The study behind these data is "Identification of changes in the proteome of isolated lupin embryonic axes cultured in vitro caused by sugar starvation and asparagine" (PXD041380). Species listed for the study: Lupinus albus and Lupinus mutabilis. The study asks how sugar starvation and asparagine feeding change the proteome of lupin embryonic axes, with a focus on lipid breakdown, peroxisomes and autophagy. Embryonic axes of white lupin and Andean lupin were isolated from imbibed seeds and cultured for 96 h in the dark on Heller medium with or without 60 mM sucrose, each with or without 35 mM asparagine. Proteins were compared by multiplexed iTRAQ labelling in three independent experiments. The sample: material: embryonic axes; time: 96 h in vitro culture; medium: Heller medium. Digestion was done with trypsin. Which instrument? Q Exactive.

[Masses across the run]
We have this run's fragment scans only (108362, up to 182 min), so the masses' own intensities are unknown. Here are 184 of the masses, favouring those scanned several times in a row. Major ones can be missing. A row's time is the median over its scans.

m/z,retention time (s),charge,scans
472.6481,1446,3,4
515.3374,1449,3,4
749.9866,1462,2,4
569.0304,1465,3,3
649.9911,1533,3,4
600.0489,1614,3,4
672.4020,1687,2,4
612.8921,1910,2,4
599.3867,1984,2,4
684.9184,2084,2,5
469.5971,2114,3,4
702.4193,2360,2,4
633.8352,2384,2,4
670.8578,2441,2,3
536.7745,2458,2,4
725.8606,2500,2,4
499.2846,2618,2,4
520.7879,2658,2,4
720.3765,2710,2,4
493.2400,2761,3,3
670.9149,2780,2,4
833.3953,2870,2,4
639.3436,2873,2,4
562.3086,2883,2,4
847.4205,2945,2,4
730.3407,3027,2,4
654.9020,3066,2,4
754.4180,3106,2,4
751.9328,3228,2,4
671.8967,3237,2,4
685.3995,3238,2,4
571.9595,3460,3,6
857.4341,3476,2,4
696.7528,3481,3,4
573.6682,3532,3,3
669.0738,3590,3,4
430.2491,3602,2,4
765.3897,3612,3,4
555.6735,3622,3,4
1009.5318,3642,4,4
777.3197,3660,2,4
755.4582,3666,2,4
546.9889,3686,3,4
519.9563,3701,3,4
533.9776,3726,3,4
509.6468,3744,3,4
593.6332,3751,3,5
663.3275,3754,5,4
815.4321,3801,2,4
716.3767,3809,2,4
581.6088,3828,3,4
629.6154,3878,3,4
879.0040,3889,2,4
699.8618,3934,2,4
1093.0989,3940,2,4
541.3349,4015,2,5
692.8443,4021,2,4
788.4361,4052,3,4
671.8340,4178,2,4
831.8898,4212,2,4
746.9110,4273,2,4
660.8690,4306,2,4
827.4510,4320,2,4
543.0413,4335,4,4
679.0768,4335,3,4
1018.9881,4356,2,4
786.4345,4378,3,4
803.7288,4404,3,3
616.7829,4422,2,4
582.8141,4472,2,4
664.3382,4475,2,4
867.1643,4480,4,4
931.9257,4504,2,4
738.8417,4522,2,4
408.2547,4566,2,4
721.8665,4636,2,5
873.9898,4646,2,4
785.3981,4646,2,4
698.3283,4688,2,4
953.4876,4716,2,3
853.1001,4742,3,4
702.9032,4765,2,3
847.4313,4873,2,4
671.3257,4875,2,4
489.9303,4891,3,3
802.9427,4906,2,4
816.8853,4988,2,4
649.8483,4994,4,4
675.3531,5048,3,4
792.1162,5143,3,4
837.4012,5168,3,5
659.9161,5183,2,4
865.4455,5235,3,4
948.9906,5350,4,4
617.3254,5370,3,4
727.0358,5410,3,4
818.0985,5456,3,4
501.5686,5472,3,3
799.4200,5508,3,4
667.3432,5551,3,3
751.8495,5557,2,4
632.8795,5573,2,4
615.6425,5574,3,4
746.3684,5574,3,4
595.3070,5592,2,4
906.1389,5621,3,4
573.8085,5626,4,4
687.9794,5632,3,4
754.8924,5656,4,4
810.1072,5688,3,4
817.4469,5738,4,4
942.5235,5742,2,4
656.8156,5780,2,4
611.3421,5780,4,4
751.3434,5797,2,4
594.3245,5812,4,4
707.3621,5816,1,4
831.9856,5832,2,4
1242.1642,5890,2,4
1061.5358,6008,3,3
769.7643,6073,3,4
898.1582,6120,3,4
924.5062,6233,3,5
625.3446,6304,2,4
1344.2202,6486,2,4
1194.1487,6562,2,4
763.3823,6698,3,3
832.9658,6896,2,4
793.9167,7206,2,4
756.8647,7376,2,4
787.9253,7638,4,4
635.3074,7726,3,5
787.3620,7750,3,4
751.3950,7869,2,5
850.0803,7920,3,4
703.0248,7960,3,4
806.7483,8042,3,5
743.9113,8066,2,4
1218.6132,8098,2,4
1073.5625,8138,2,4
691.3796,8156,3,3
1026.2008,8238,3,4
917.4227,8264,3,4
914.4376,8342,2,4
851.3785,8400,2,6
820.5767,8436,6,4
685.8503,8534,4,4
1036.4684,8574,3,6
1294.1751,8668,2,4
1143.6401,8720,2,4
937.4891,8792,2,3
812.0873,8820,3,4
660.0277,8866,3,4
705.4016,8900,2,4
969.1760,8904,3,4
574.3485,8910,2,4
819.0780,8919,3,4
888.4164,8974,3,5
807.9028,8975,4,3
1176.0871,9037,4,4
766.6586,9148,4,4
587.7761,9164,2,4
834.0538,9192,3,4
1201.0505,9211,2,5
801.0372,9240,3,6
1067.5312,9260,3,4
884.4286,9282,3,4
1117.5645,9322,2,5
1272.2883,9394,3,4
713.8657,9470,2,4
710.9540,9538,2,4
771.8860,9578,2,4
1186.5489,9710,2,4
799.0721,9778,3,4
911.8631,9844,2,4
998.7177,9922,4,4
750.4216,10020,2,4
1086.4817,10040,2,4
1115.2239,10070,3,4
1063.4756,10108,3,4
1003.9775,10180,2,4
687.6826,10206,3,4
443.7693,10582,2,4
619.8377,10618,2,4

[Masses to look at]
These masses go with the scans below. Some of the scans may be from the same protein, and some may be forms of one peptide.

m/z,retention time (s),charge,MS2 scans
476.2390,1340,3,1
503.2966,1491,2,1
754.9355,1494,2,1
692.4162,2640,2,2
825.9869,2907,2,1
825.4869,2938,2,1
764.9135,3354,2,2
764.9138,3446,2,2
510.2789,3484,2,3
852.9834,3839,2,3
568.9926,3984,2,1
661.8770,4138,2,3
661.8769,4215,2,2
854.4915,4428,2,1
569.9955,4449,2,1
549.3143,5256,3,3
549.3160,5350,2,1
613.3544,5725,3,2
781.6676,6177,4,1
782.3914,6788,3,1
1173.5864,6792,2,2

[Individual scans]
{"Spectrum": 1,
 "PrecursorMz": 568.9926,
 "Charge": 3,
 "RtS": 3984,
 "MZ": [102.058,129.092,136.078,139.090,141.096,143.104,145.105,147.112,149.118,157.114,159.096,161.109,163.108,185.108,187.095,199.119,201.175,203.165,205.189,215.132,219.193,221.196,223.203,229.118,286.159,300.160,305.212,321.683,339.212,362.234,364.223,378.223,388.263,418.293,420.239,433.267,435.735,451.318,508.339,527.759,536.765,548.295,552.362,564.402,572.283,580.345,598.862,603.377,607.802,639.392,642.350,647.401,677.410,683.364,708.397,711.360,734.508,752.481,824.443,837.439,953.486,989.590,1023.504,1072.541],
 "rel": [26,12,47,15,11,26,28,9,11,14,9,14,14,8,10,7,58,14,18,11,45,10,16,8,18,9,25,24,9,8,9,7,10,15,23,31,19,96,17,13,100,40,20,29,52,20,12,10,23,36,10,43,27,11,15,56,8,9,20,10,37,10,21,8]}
Annotated peaks: y1 +K(+304.21) at 451.318, y2 +T at 552.362, y3 +S at 639.392, y4 +I at 752.481, b1 +(+304.21)-D at 420.239, b2 +Q at 548.295, b3 +Y at 711.360, b4 +L at 824.443, b5 +E at 953.486, a3 at 683.364, cleaved tag at 305.212
Best candidate: (+304.21)-DQYLEISTK(+304.21), confident, 99%

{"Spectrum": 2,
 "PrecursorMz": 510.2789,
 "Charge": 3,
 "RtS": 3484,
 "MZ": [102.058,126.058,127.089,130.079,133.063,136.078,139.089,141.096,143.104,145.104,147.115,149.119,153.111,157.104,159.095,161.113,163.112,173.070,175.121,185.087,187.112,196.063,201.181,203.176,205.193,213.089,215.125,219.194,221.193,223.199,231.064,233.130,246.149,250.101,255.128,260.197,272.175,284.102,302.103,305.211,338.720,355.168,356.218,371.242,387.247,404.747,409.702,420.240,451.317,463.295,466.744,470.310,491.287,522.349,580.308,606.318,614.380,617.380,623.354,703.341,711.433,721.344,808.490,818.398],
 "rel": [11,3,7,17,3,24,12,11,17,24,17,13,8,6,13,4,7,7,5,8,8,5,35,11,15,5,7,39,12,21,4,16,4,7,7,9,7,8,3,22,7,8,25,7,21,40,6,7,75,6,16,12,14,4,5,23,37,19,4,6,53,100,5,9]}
Annotated peaks: y1 +K(+304.21) at 451.317, y2 +Y at 614.380, y3 +P at 711.433, y3 2+ at 356.218, y4 +P at 808.490, y4 2+ at 404.747, b1 +(+304.21)-W at 491.287, b2 +D at 606.318, b3 +D at 721.344, b4 +P at 818.398, b3-H2O at 703.341, a1 at 463.295, cleaved tag at 305.211
Best candidate: (+304.21)-WDDPPYK(+304.21), confident, 99%

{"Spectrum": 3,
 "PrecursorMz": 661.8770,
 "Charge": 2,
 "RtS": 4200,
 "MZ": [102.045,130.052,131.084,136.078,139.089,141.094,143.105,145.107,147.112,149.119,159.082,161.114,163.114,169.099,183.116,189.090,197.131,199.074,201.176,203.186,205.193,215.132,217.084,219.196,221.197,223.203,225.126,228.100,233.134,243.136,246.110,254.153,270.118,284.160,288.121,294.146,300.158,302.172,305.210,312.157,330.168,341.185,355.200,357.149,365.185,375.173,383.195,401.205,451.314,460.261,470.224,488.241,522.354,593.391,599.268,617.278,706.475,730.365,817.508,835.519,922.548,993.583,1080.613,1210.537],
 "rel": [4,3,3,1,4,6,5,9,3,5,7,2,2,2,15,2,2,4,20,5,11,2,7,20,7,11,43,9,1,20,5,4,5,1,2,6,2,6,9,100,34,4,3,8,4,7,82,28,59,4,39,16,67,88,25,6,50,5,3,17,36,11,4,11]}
Annotated peaks: y1 +K(+304.21) at 451.314, y2 +A at 522.354, y3 +A at 593.391, y4 +I at 706.475, y5 +E at 835.519, y6 +S at 922.548, y7 +A at 993.583, y8 +S at 1080.613, b1 +(+42.01)-S at 130.052, b2 +L at 243.136, b3 +S at 330.168, b4 +A at 401.205, b5 +S at 488.241, b6 +E at 617.278, b7 +I at 730.365, y5-H2O at 817.508, b2-H2O at 225.126, b3-H2O at 312.157, b4-H2O at 383.195, b5-H2O at 470.224, b6-H2O at 599.268, a3 at 302.172, SE internal at 217.084, SAS internal at 246.110, ASE internal at 288.121, cleaved tag at 305.210
Best candidate: (+42.01)-SLSASEIAAK(+304.21), confident, 99%

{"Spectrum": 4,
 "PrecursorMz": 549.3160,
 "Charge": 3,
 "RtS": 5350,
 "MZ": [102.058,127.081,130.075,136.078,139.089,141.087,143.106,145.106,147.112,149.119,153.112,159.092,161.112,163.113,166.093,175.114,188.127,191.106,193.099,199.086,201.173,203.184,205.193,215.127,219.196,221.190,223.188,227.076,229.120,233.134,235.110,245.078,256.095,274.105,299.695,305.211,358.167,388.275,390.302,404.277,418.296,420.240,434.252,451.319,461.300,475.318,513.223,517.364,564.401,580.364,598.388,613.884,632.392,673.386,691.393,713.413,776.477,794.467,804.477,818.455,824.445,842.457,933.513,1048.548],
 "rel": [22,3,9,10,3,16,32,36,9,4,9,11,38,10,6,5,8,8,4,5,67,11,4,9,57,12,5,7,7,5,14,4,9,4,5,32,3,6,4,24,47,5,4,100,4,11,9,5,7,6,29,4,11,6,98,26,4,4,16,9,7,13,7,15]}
Annotated peaks: y1 +K(+304.21) at 451.319, y2 +F at 598.388, y2 2+ at 299.695, y3 +D at 713.413, y4 +E at 842.457, b1 +(+304.21)-I at 418.296, b2 +G at 475.318, b4 +TD at 691.393, b5 +I at 804.477, b6 +E at 933.513, b7 +D at 1048.548, y4-H2O at 824.445, b4-H2O at 673.386, a1 at 390.302, GTD-H2O internal at 256.095, GTD internal at 274.105, cleaved tag at 305.211
Best candidate: (+304.21)-IGTDIEDFK(+304.21), confident, 99%

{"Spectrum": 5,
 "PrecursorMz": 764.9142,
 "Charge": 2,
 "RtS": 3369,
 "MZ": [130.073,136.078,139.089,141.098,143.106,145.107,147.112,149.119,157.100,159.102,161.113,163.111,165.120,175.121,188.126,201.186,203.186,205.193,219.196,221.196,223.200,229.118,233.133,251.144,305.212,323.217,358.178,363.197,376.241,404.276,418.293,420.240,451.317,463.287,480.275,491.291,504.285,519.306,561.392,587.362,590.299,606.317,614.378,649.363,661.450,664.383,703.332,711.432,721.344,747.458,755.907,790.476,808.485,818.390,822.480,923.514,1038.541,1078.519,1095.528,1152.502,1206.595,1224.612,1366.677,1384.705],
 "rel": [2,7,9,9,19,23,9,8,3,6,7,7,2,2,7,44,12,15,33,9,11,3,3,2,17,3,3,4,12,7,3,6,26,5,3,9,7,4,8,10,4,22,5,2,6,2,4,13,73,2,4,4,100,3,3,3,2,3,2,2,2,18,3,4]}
The same neutral mass as scan 2, at another charge, but 2 min earlier. Recurring here: scan 2's b1, b2, b3, b4, y1, y2, y3 and y4.
Annotated peaks: y1 +K(+304.21) at 451.317, y2 +Y at 614.378, y3 +P at 711.432, y4 +P at 808.485, y5 +D at 923.514, y6 +D at 1038.541, b1 +(+304.21)-W at 491.291, b2 +D at 606.317, b3 +D at 721.344, b4 +P at 818.390, b6 +PY at 1078.519, y4-H2O at 790.476, b3-H2O at 703.332, precursor-H2O 2+ at 755.907, PPY internal at 358.178, cleaved tag at 305.212
Best candidate: (+304.21)-WDDPPYK(+304.21), confident, 99%

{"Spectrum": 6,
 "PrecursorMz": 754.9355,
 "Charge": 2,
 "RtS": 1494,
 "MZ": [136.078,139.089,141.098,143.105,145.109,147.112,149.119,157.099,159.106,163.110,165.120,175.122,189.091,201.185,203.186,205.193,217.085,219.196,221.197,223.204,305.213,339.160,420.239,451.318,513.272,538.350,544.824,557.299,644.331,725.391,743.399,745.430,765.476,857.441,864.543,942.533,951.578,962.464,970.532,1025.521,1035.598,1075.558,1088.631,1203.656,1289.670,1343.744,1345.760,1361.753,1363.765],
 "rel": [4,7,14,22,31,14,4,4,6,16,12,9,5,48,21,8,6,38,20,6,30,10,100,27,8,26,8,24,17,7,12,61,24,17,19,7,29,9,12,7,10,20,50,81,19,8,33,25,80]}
Annotated peaks: y1 +K(+304.21) at 451.318, y2 +S at 538.350, y4 +NL at 765.476, y5 +V at 864.543, y6 +S at 951.578, y7 +H at 1088.631, y7 2+ at 544.824, b1 +(+304.21)-D at 420.239, b2 +H at 557.299, b3 +S at 644.331, b4 +V at 743.399, b5 +N at 857.441, b6 +L at 970.532, b4-H2O at 725.391, a6 at 942.533, precursor-H2O 2+ at 745.430, cleaved tag at 305.213
Best candidate: (+304.21)-DHSVNLSK(+304.21) with an M+1 precursor, confident, 99%

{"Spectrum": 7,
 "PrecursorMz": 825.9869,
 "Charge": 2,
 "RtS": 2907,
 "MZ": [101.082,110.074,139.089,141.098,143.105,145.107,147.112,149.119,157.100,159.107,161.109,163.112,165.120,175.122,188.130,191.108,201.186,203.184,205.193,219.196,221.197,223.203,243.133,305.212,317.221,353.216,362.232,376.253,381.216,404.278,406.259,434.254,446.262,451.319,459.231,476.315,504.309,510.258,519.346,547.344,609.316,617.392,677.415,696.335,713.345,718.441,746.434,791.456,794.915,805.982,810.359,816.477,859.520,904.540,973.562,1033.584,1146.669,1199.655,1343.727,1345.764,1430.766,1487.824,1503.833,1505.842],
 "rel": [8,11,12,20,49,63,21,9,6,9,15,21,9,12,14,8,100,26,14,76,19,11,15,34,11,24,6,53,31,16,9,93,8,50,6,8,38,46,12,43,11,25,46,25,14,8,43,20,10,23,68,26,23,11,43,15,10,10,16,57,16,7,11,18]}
Annotated peaks: y1 +K(+304.21) at 451.319, y3 +PE at 677.415, y4 +N at 791.456, y5 +I at 904.540, y6 +E at 1033.584, y7 +I at 1146.669, b1 +(+304.21)-A at 376.253, b2 +Q at 504.309, b3 +I at 617.392, b4 +E at 746.434, b5 +I at 859.520, b6 +N at 973.562, b8 +PE at 1199.655, a2 at 476.315, a4 at 718.441, precursor-H2O 2+ at 816.477, cleaved tag at 305.212
Best candidate: (+304.21)-AQIEINPEK(+304.21) with an M+1 precursor, confident, 99%

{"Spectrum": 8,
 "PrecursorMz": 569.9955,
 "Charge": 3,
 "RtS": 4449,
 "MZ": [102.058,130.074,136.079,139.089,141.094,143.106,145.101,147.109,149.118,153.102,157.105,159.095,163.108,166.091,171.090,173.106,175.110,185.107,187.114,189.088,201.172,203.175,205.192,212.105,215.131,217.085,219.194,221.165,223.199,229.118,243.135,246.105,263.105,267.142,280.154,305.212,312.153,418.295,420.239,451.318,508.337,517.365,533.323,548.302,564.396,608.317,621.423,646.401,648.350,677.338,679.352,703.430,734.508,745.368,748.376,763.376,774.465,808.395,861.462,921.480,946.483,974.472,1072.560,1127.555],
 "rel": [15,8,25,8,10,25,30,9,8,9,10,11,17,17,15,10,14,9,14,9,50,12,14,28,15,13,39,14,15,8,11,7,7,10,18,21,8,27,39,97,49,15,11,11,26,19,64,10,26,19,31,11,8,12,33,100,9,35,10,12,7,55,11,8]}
Annotated peaks: y1 +K(+304.21) at 451.318, y2 +L at 564.396, y3 +G at 621.423, y4 +L at 734.508, b1 +(+304.21)-D at 420.239, b2 +L at 533.323, b3 +D at 648.350, b4 +D at 763.376, b6 +PN at 974.472, b4-H2O at 745.368, b8-NH3 at 1127.555, a6 at 946.483, cleaved tag at 305.212
Best candidate: (+304.21)-DLDDPNLGLK(+304.21), confident, 99%

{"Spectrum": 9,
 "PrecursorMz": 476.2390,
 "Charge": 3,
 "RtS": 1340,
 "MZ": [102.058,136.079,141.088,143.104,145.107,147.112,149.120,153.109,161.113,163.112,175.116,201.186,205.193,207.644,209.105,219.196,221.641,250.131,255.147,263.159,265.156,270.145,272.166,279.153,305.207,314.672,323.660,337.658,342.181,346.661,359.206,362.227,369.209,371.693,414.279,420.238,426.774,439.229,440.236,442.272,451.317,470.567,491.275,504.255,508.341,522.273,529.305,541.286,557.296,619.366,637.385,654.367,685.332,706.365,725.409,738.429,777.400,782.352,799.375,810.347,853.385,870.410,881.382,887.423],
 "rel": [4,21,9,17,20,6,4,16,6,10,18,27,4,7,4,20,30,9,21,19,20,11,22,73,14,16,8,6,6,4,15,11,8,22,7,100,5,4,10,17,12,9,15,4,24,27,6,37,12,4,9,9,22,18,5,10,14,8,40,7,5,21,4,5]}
Annotated peaks: y3 +SPR at 359.206, y4 +Y at 522.273, y5 +Y at 685.332, y6 +N at 799.375, y7 +A at 870.410, b1 +(+304.21)-D at 420.238, b2 +H at 557.296, b2 2+ at 279.153, b3 2+ +A at 314.672, b4 2+ +N at 371.693, y2-NH3 at 255.147, y3-NH3 at 342.181, y4-H2O at 504.255, y6-NH3 at 782.352, y7-NH3 at 853.385, b2-H2O 2+ at 270.145, a2 at 529.305, precursor-NH3 3+ at 470.567, HA internal at 209.105
Best candidate: (+304.21)-DHANYYSPR, confident, 99%

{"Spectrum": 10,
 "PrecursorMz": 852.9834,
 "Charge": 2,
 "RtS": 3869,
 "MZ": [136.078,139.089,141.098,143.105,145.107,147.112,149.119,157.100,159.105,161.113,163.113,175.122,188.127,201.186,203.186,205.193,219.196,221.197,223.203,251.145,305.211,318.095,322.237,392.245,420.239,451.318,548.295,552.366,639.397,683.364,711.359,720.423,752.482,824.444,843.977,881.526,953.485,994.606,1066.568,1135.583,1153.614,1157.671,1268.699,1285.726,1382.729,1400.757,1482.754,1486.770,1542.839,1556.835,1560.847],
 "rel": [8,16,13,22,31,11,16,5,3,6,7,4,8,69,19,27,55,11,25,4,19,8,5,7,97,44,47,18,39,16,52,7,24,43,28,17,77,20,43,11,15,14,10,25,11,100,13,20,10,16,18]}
The same neutral mass as scan 1, in a different charge state, but 2 min earlier. Recurring here: that scan's b2, b3, b4, b5, y1, y2, y3 and y4.
Annotated peaks: y1 +K(+304.21) at 451.318, y2 +T at 552.366, y3 +S at 639.397, y4 +I at 752.482, y5 +E at 881.526, y6 +L at 994.606, y7 +Y at 1157.671, y8 +Q at 1285.726, b1 +(+304.21)-D at 420.239, b2 +Q at 548.295, b3 +Y at 711.359, b4 +L at 824.444, b5 +E at 953.485, b6 +I at 1066.568, y8-NH3 at 1268.699, b7-H2O at 1135.583, a1 at 392.245, a3 at 683.364, precursor-H2O 2+ at 843.977, cleaved tag at 305.211
Best candidate: (+304.21)-DQYLEISTK(+304.21), confident, 99%

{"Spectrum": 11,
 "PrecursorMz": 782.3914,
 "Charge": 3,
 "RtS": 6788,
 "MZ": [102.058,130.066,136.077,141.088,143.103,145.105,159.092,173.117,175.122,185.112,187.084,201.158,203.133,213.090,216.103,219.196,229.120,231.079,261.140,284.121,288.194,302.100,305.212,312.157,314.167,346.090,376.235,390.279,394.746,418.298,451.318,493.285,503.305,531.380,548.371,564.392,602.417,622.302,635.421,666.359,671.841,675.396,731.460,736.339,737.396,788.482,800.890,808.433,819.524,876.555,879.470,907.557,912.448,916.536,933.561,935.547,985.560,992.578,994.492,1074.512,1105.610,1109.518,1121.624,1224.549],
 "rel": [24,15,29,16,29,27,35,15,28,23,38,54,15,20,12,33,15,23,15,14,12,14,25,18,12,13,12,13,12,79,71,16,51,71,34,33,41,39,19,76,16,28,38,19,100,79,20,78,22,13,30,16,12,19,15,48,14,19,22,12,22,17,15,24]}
Annotated peaks: y1 +R at 175.122, y5 at 666.359, y6 +A at 737.396, y7 +A at 808.433, y8 +A at 879.470, y9 +D at 994.492, y10 +D at 1109.518, y11 +D at 1224.549, b1 +(+304.21)-L at 418.298, b2 +I at 531.380, b3 +A at 602.417, b4 +E at 731.460, b5 +G at 788.482, b6 +F at 935.547, b7 +G at 992.578, b8 +E at 1121.624, a6 at 907.557, GED internal at 302.100, DDD internal at 346.090, Imm-Y at 136.077, cleaved tag at 305.212
Best candidate: (+304.21)-LIAEGFGEDDDAAAYSQLR, confident, 99%

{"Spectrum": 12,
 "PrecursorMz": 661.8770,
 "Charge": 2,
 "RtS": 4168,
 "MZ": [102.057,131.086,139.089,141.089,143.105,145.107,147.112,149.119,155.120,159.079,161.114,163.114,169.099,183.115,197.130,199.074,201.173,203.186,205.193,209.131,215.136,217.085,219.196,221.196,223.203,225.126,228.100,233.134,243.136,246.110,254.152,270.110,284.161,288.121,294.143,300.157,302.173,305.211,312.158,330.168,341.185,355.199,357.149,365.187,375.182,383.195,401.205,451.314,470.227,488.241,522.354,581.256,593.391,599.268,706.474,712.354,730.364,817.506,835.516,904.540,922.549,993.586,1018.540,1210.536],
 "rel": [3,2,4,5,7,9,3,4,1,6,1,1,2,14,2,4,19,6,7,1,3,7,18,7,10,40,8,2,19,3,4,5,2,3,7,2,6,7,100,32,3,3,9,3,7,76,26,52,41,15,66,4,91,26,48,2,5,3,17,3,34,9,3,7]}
The same precursor as scan 3. Shared peaks include that scan's b7, y1, y2, y3, y4, y5, y6 and y7.
Annotated peaks: y1 +K(+304.21) at 451.314, y2 +A at 522.354, y3 +A at 593.391, y4 +I at 706.474, y5 +E at 835.516, y6 +S at 922.549, y7 +A at 993.586, b2 +(+42.01)-SL at 243.136, b3 +S at 330.168, b4 +A at 401.205, b5 +S at 488.241, b7 +EI at 730.364, y5-H2O at 817.506, y6-H2O at 904.540, b2-H2O at 225.126, b3-H2O at 312.158, b4-H2O at 383.195, b5-H2O at 470.227, b6-H2O at 599.268, b7-H2O at 712.354, a1 at 102.057, a2 at 215.136, a3 at 302.173, SAS internal at 246.110, cleaved tag at 305.211
Best candidate: (+42.01)-SLSASEIAAK(+304.21), confident, 99%

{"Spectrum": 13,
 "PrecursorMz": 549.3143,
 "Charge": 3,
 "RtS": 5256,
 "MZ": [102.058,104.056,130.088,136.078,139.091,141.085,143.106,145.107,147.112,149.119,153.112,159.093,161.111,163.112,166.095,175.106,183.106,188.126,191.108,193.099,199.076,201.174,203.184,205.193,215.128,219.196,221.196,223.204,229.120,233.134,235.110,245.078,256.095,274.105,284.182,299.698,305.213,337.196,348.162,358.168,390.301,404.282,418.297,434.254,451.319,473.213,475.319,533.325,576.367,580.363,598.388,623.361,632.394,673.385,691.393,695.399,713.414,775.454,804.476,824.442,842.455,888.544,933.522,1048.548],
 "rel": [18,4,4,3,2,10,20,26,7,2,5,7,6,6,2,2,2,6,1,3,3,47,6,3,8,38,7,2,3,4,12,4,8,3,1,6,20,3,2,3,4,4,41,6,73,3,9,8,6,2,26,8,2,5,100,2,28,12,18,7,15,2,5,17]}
Same precursor as scan 4, but 2 min earlier. Shared peaks include scan 4's b5, b6, b7, y1, y2, y2 2+, y3 and y4.
Annotated peaks: y1 +K(+304.21) at 451.319, y2 +F at 598.388, y2 2+ at 299.698, y3 +D at 713.414, y4 +E at 842.455, b1 +(+304.21)-I at 418.297, b2 +G at 475.319, b3 +T at 576.367, b4 +D at 691.393, b5 +I at 804.476, b6 +E at 933.522, b7 +D at 1048.548, y3-H2O at 695.399, y4-H2O at 824.442, b4-H2O at 673.385, a1 at 390.301, DI internal at 229.120, ED internal at 245.078, GTD-H2O internal at 256.095, GTD internal at 274.105, cleaved tag at 305.213
Best candidate: (+304.21)-IGTDIEDFK(+304.21), confident, 99%

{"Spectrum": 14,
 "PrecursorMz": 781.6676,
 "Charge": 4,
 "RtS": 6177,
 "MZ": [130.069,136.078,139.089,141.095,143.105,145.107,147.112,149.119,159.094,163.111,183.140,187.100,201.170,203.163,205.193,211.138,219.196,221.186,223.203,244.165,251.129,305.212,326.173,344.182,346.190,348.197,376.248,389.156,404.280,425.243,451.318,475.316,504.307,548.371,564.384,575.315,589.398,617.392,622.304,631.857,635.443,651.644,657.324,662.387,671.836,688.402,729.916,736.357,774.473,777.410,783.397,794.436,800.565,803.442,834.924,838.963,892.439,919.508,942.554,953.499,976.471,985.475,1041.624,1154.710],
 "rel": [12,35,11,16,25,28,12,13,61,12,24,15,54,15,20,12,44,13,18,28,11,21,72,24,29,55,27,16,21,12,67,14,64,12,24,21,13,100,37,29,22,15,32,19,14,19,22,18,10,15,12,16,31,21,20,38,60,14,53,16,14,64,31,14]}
Annotated peaks: y1 +K(+304.21) at 451.318, y6 2+ at 662.387, y8 2+ +DD at 777.410, y9 2+ +D at 834.924, y10 2+ +N(+0.98) at 892.439, y11 2+ +W at 985.475, y11 3+ at 657.324, b1 +(+304.21)-A at 376.248, b2 +Q at 504.307, b3 +I at 617.392, b6 +PLD at 942.554, b7 +V at 1041.624, b8 +I at 1154.710, y11-H2O 2+ at 976.471, a3 at 589.398, PLD internal at 326.173, Imm-W at 159.094, cleaved tag at 305.212
Best candidate: (+304.21)-AQIPLDVIWN(+0.98)DDDHMDGK(+304.21)K(+304.21), fairly confident, 90%

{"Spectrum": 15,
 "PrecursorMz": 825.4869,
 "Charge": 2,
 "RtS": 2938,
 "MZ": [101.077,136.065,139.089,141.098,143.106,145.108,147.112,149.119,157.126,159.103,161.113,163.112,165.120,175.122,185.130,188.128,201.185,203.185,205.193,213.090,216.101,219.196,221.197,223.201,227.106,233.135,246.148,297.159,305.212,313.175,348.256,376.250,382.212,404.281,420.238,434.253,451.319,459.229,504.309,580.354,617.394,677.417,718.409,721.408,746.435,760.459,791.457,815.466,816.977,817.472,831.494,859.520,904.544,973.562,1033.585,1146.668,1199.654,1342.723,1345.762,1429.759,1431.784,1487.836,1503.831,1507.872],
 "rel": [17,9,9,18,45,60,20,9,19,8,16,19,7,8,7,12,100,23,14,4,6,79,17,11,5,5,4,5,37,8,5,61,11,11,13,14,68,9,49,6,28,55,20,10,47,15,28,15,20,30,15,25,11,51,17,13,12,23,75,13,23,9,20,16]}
Annotated peaks: y1 +K(+304.21) at 451.319, y3 +PE at 677.417, y4 +N at 791.457, y5 +I at 904.544, y6 +E at 1033.585, y7 +I at 1146.668, b1 +(+304.21)-A at 376.250, b2 +Q at 504.309, b3 +I at 617.394, b4 +E at 746.435, b5 +I at 859.520, b6 +N at 973.562, b8 +PE at 1199.654, a1 at 348.256, precursor-NH3 2+ at 816.977, cleaved tag at 305.212, precursor-NH3 2+ M+1 at 817.472
Best candidate: (+304.21)-AQIEINPEK(+304.21), confident, 99%

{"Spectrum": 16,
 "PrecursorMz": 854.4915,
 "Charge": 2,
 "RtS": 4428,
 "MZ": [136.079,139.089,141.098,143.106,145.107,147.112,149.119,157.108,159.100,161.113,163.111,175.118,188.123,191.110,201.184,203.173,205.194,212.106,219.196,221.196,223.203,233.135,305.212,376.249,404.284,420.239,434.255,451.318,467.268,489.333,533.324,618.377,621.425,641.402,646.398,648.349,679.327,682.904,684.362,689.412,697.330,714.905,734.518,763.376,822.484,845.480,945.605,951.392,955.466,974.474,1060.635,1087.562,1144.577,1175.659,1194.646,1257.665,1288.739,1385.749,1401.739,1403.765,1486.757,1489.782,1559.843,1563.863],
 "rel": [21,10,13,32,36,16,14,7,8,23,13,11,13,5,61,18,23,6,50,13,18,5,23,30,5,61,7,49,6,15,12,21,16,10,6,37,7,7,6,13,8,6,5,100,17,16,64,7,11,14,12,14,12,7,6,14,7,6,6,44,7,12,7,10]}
Same neutral mass as scan 8, in a different charge state and at about the same time. Recurring here: scan 8's b1, b2, b3, b4, b6, y1 and y3.
Annotated peaks: y1 +K(+304.21) at 451.318, y3 +GL at 621.425, y6 +PNL at 945.605, y7 +D at 1060.635, y8 +D at 1175.659, y9 +L at 1288.739, b1 +(+304.21)-D at 420.239, b2 +L at 533.324, b3 +D at 648.349, b4 +D at 763.376, b6 +PN at 974.474, b7 +L at 1087.562, b8 +G at 1144.577, b9 +L at 1257.665, precursor-H2O 2+ at 845.480, cleaved tag at 305.212
Best candidate: (+304.21)-DLDDPNLGLK(+304.21), confident, 99%

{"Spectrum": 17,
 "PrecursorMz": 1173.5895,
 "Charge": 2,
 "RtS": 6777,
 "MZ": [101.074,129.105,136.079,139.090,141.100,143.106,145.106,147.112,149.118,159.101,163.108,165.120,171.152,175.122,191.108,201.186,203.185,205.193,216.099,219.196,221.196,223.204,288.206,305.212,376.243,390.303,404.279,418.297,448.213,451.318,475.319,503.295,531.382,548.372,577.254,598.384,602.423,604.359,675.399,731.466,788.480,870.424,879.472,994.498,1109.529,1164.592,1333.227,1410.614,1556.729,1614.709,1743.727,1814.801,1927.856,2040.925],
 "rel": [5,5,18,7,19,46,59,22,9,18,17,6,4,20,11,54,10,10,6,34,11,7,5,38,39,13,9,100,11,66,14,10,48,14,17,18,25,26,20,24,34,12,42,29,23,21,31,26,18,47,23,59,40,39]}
Annotated peaks: y1 +R at 175.122, y2 +L at 288.206, y4 +SQ at 503.295, y8 at 879.472, y9 +D at 994.498, y10 +D at 1109.529, y13 +GED at 1410.614, y15 +GF at 1614.709, y16 +E at 1743.727, y17 +A at 1814.801, y18 +I at 1927.856, b1 +(+304.21)-L at 418.297, b2 +I at 531.382, b3 +A at 602.423, b4 +E at 731.466, b5 +G at 788.480, b17-NH3 at 2040.925, a1 at 390.303, SQ internal at 216.099, Imm-Y at 136.079, cleaved tag at 305.212
Best candidate: (+304.21)-LIAEGFGEDDDAAAYSQLR with an M+1 precursor, confident, 99%

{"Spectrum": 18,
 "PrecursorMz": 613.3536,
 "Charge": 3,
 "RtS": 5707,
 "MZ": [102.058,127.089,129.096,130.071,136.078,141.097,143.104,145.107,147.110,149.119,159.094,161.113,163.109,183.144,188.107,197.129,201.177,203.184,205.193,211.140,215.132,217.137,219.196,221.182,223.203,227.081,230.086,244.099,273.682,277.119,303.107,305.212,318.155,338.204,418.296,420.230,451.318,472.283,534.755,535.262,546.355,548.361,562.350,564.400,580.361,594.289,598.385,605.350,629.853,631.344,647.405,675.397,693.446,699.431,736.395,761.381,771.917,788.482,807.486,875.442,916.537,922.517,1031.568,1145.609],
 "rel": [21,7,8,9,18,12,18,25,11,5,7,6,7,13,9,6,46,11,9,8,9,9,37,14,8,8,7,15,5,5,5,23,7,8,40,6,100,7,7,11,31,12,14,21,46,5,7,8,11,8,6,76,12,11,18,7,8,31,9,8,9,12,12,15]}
Annotated peaks: y1 +K(+304.21) at 451.318, y2 +E at 580.361, y3 +L at 693.446, y4 +N at 807.486, y5 +D at 922.517, b1 +(+304.21)-L at 418.296, b2 +Q at 546.355, b3 +E at 675.397, b4 +I at 788.482, b5 +Q at 916.537, b6 +D at 1031.568, b7 +N at 1145.609, y2-H2O at 562.350, a3 at 647.405, cleaved tag at 305.212
Best candidate: (+304.21)-LQEIQDNLEK(+304.21), confident, 99%

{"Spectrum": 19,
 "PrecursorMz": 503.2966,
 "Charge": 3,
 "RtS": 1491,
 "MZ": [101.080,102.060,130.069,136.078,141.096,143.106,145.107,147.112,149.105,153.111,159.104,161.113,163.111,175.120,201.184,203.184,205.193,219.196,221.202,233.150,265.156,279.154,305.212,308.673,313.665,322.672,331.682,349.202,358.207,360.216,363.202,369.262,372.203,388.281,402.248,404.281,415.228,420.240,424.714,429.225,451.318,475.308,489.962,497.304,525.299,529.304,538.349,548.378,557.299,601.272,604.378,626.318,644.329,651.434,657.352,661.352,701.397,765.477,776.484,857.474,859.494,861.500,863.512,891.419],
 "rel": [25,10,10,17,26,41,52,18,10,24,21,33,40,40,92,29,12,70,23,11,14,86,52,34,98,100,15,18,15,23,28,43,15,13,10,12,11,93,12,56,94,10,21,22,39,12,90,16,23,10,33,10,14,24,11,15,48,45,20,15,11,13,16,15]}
Annotated peaks: y1 +K(+304.21) at 451.318, y2 +S at 538.349, y3 +L at 651.434, y4 +N at 765.477, b1 +(+304.21)-D at 420.240, b2 +H at 557.299, b2 2+ at 279.154, b3 +S at 644.329, b3 2+ at 322.672, b4 2+ +V at 372.203, b5 2+ +N at 429.225, b3-H2O at 626.318, b3-H2O 2+ at 313.665, a2 at 529.304, cleaved tag at 305.212
Best candidate: (+304.21)-DHSVNLSK(+304.21), confident, 99%

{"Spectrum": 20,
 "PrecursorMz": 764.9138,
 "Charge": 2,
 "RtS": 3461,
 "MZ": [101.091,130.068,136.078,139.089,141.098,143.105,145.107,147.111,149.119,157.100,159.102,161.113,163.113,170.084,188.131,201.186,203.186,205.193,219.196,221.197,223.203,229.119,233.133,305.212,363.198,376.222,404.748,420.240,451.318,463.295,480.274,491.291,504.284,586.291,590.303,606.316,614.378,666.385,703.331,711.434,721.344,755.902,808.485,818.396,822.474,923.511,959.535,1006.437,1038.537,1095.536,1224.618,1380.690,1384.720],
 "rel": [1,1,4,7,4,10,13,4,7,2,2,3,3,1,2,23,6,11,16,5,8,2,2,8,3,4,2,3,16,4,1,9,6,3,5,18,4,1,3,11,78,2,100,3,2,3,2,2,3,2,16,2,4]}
The same precursor as scan 5, but 2 min later. Recurring here: scan 5's b3, b4, y1, y2, y3, y4, y5 and y6.
Annotated peaks: y1 +K(+304.21) at 451.318, y2 +Y at 614.378, y3 +P at 711.434, y4 +P at 808.485, y4 2+ at 404.748, y5 +D at 923.511, y6 +D at 1038.537, b1 +(+304.21)-W at 491.291, b2 +D at 606.316, b3 +D at 721.344, b4 +P at 818.396, b3-H2O at 703.331, a1 at 463.295, precursor-H2O 2+ at 755.902, cleaved tag at 305.212
Best candidate: (+304.21)-WDDPPYK(+304.21), confident, 99%

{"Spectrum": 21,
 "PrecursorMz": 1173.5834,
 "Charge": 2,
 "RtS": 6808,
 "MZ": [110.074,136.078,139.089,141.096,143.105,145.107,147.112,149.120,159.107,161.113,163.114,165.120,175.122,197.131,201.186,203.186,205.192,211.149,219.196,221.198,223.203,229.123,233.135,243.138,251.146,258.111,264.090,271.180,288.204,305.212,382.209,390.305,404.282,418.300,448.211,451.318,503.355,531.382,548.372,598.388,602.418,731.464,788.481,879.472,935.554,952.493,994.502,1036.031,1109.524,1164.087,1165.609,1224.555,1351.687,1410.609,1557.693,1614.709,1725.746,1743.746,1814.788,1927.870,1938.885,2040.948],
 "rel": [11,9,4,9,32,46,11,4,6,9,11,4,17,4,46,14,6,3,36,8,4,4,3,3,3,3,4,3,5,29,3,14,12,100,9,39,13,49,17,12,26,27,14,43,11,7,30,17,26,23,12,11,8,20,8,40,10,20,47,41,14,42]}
Annotated peaks: y1 +R at 175.122, y2 +L at 288.204, y8 at 879.472, y9 +D at 994.502, y10 +D at 1109.524, y11 +D at 1224.555, y13 +GE at 1410.609, y14 +F at 1557.693, y15 +G at 1614.709, y16 +E at 1743.746, y17 +A at 1814.788, y18 +I at 1927.870, b1 +(+304.21)-L at 418.300, b2 +I at 531.382, b3 +A at 602.418, b4 +E at 731.464, b5 +G at 788.481, b6 +F at 935.554, b10 at 1351.687, y2-NH3 at 271.180, y16-H2O at 1725.746, b17-NH3 at 2040.948, a1 at 390.305, precursor-H2O 2+ at 1164.087, AEG internal at 258.111, Imm-Y at 136.078, cleaved tag at 305.212
Best candidate: (+304.21)-LIAEGFGEDDDAAAYSQLR with an M+1 precursor, confident, 99%

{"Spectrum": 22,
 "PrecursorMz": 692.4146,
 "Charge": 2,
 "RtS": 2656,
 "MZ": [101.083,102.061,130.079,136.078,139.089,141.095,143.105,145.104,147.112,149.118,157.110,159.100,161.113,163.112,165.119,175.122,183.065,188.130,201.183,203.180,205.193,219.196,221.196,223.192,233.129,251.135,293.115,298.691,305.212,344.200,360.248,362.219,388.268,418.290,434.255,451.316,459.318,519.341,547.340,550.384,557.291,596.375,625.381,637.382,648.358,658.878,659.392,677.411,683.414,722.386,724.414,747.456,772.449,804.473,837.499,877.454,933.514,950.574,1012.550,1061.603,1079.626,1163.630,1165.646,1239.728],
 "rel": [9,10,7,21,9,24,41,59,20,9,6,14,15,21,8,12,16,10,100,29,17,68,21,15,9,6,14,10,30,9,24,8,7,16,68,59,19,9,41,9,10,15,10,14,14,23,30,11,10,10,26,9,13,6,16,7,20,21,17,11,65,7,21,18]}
Annotated peaks: y1 +K(+304.21) at 451.316, y3 +GE at 637.382, y4 +S at 724.414, y5 +L at 837.499, y6 +L at 950.574, b1 +(+304.21)-E at 434.255, b2 +L at 547.340, b4 +LS at 747.456, b5 +G at 804.473, b6 +E at 933.514, a2 at 519.341, precursor-H2O 2+ at 683.414, cleaved tag at 305.212
Best candidate: (+304.21)-ELLSGEK(+304.21), fairly confident, 90%

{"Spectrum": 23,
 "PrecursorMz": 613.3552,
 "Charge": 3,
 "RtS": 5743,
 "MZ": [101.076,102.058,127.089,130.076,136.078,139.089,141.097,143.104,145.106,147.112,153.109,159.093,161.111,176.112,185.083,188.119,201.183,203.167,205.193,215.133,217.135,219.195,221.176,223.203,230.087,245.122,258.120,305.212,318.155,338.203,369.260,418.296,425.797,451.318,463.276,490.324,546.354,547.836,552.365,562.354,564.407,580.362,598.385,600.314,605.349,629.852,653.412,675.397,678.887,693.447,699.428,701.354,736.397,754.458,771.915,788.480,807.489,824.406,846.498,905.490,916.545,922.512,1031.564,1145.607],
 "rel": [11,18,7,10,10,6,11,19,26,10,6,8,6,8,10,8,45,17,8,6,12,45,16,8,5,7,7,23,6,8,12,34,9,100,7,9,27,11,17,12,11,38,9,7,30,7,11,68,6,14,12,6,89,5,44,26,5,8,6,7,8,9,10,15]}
Same precursor as scan 18. The peaks in common include scan 18's b5, b6, b7, y1, y2, y3, y4 and y5.
Annotated peaks: y1 +K(+304.21) at 451.318, y2 +E at 580.362, y3 +L at 693.447, y4 +N at 807.489, y5 +D at 922.512, b1 +(+304.21)-L at 418.296, b2 +Q at 546.354, b3 +E at 675.397, b4 +I at 788.480, b5 +Q at 916.545, b6 +D at 1031.564, b7 +N at 1145.607, y2-H2O at 562.354, y5-NH3 at 905.490, cleaved tag at 305.212
Best candidate: (+304.21)-LQEIQDNLEK(+304.21), confident, 99%

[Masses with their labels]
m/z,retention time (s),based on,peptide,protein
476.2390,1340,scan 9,(+304.21)-DHANYYSPR,alpha-D-xyloside xylohydrolase (A0A6A5NXQ9)
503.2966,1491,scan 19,(+304.21)-DHSVNLSK(+304.21),DUF985 domain-containing protein (A0AAV1XW98)
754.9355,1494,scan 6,(+304.21)-DHSVNLSK(+304.21) with an M+1 precursor,DUF985 domain-containing protein (A0AAV1XW98)
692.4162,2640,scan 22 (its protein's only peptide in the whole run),(+304.21)-ELLSGEK(+304.21),L-ascorbate peroxidase (A0A6A4R562) (rests on one peptide)
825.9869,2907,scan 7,(+304.21)-AQIEINPEK(+304.21) with an M+1 precursor,AP-4 complex subunit epsilon (A0A6A4P7N1)
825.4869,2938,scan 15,(+304.21)-AQIEINPEK(+304.21),AP-4 complex subunit epsilon (A0A6A4P7N1)
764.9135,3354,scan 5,(+304.21)-WDDPPYK(+304.21),alpha-D-xyloside xylohydrolase (A0A6A5NXQ9)
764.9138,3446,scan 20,(+304.21)-WDDPPYK(+304.21),alpha-D-xyloside xylohydrolase (A0A6A5NXQ9)
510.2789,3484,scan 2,(+304.21)-WDDPPYK(+304.21),alpha-D-xyloside xylohydrolase (A0A6A5NXQ9)
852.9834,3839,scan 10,(+304.21)-DQYLEISTK(+304.21),alpha-D-xyloside xylohydrolase (A0A6A5NXQ9)
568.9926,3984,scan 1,(+304.21)-DQYLEISTK(+304.21),alpha-D-xyloside xylohydrolase (A0A6A5NXQ9)
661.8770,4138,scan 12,(+42.01)-SLSASEIAAK(+304.21),DUF985 domain-containing protein (A0AAV1XW98)
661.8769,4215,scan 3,(+42.01)-SLSASEIAAK(+304.21),DUF985 domain-containing protein (A0AAV1XW98)
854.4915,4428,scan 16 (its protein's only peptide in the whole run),(+304.21)-DLDDPNLGLK(+304.21),Putative bifunctional inhibitor/plant lipid transfer protein/seed storage helical (A0A6A4PHY1) (rests on one peptide)
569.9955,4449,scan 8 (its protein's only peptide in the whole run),(+304.21)-DLDDPNLGLK(+304.21),Putative bifunctional inhibitor/plant lipid transfer protein/seed storage helical (A0A6A4PHY1) (rests on one peptide)
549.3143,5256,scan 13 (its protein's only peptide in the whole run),(+304.21)-IGTDIEDFK(+304.21),FPS1 (or a close relative) (rests on one peptide)
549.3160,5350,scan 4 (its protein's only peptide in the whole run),(+304.21)-IGTDIEDFK(+304.21),FPS1 (or a close relative) (rests on one peptide)
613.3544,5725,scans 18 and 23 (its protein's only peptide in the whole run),(+304.21)-LQEIQDNLEK(+304.21),Putative nucleosome assembly protein (NAP) (A0A6A4PKI4) (rests on one peptide)
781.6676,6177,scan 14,(+304.21)-AQIPLDVIWN(+0.98)DDDHMDGK(+304.21)K(+304.21),alpha-D-xyloside xylohydrolase (A0A6A5NXQ9)
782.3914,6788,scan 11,(+304.21)-LIAEGFGEDDDAAAYSQLR,AP-4 complex subunit epsilon (A0A6A4P7N1)
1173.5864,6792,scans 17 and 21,(+304.21)-LIAEGFGEDDDAAAYSQLR with an M+1 precursor,AP-4 complex subunit epsilon (A0A6A4P7N1)

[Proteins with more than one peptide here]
- Scans 1, 2, 5, 9, 10, 14 and 20: 4 peptides of alpha-D-xyloside xylohydrolase (Lalb_Chr10g0099981, A0A6A5NXQ9, Lupinus albus). These scans cover residues 176-184, 332-350, 496-502 and 634-642 of its 928 residues.
- Scans 3, 6, 12 and 19: 2 peptides of DUF985 domain-containing protein (LLUT_LOCUS26553, A0AAV1XW98, Lupinus luteus). These scans cover residues 2-11 and 29-36 of its 192 residues.
- Scans 7, 11, 15, 17 and 21: 2 peptides of AP-4 complex subunit epsilon (Lalb_Chr16g0391781, A0A6A4P7N1, Lupinus albus). These scans cover residues 462-480 and 779-787 of its 984 residues.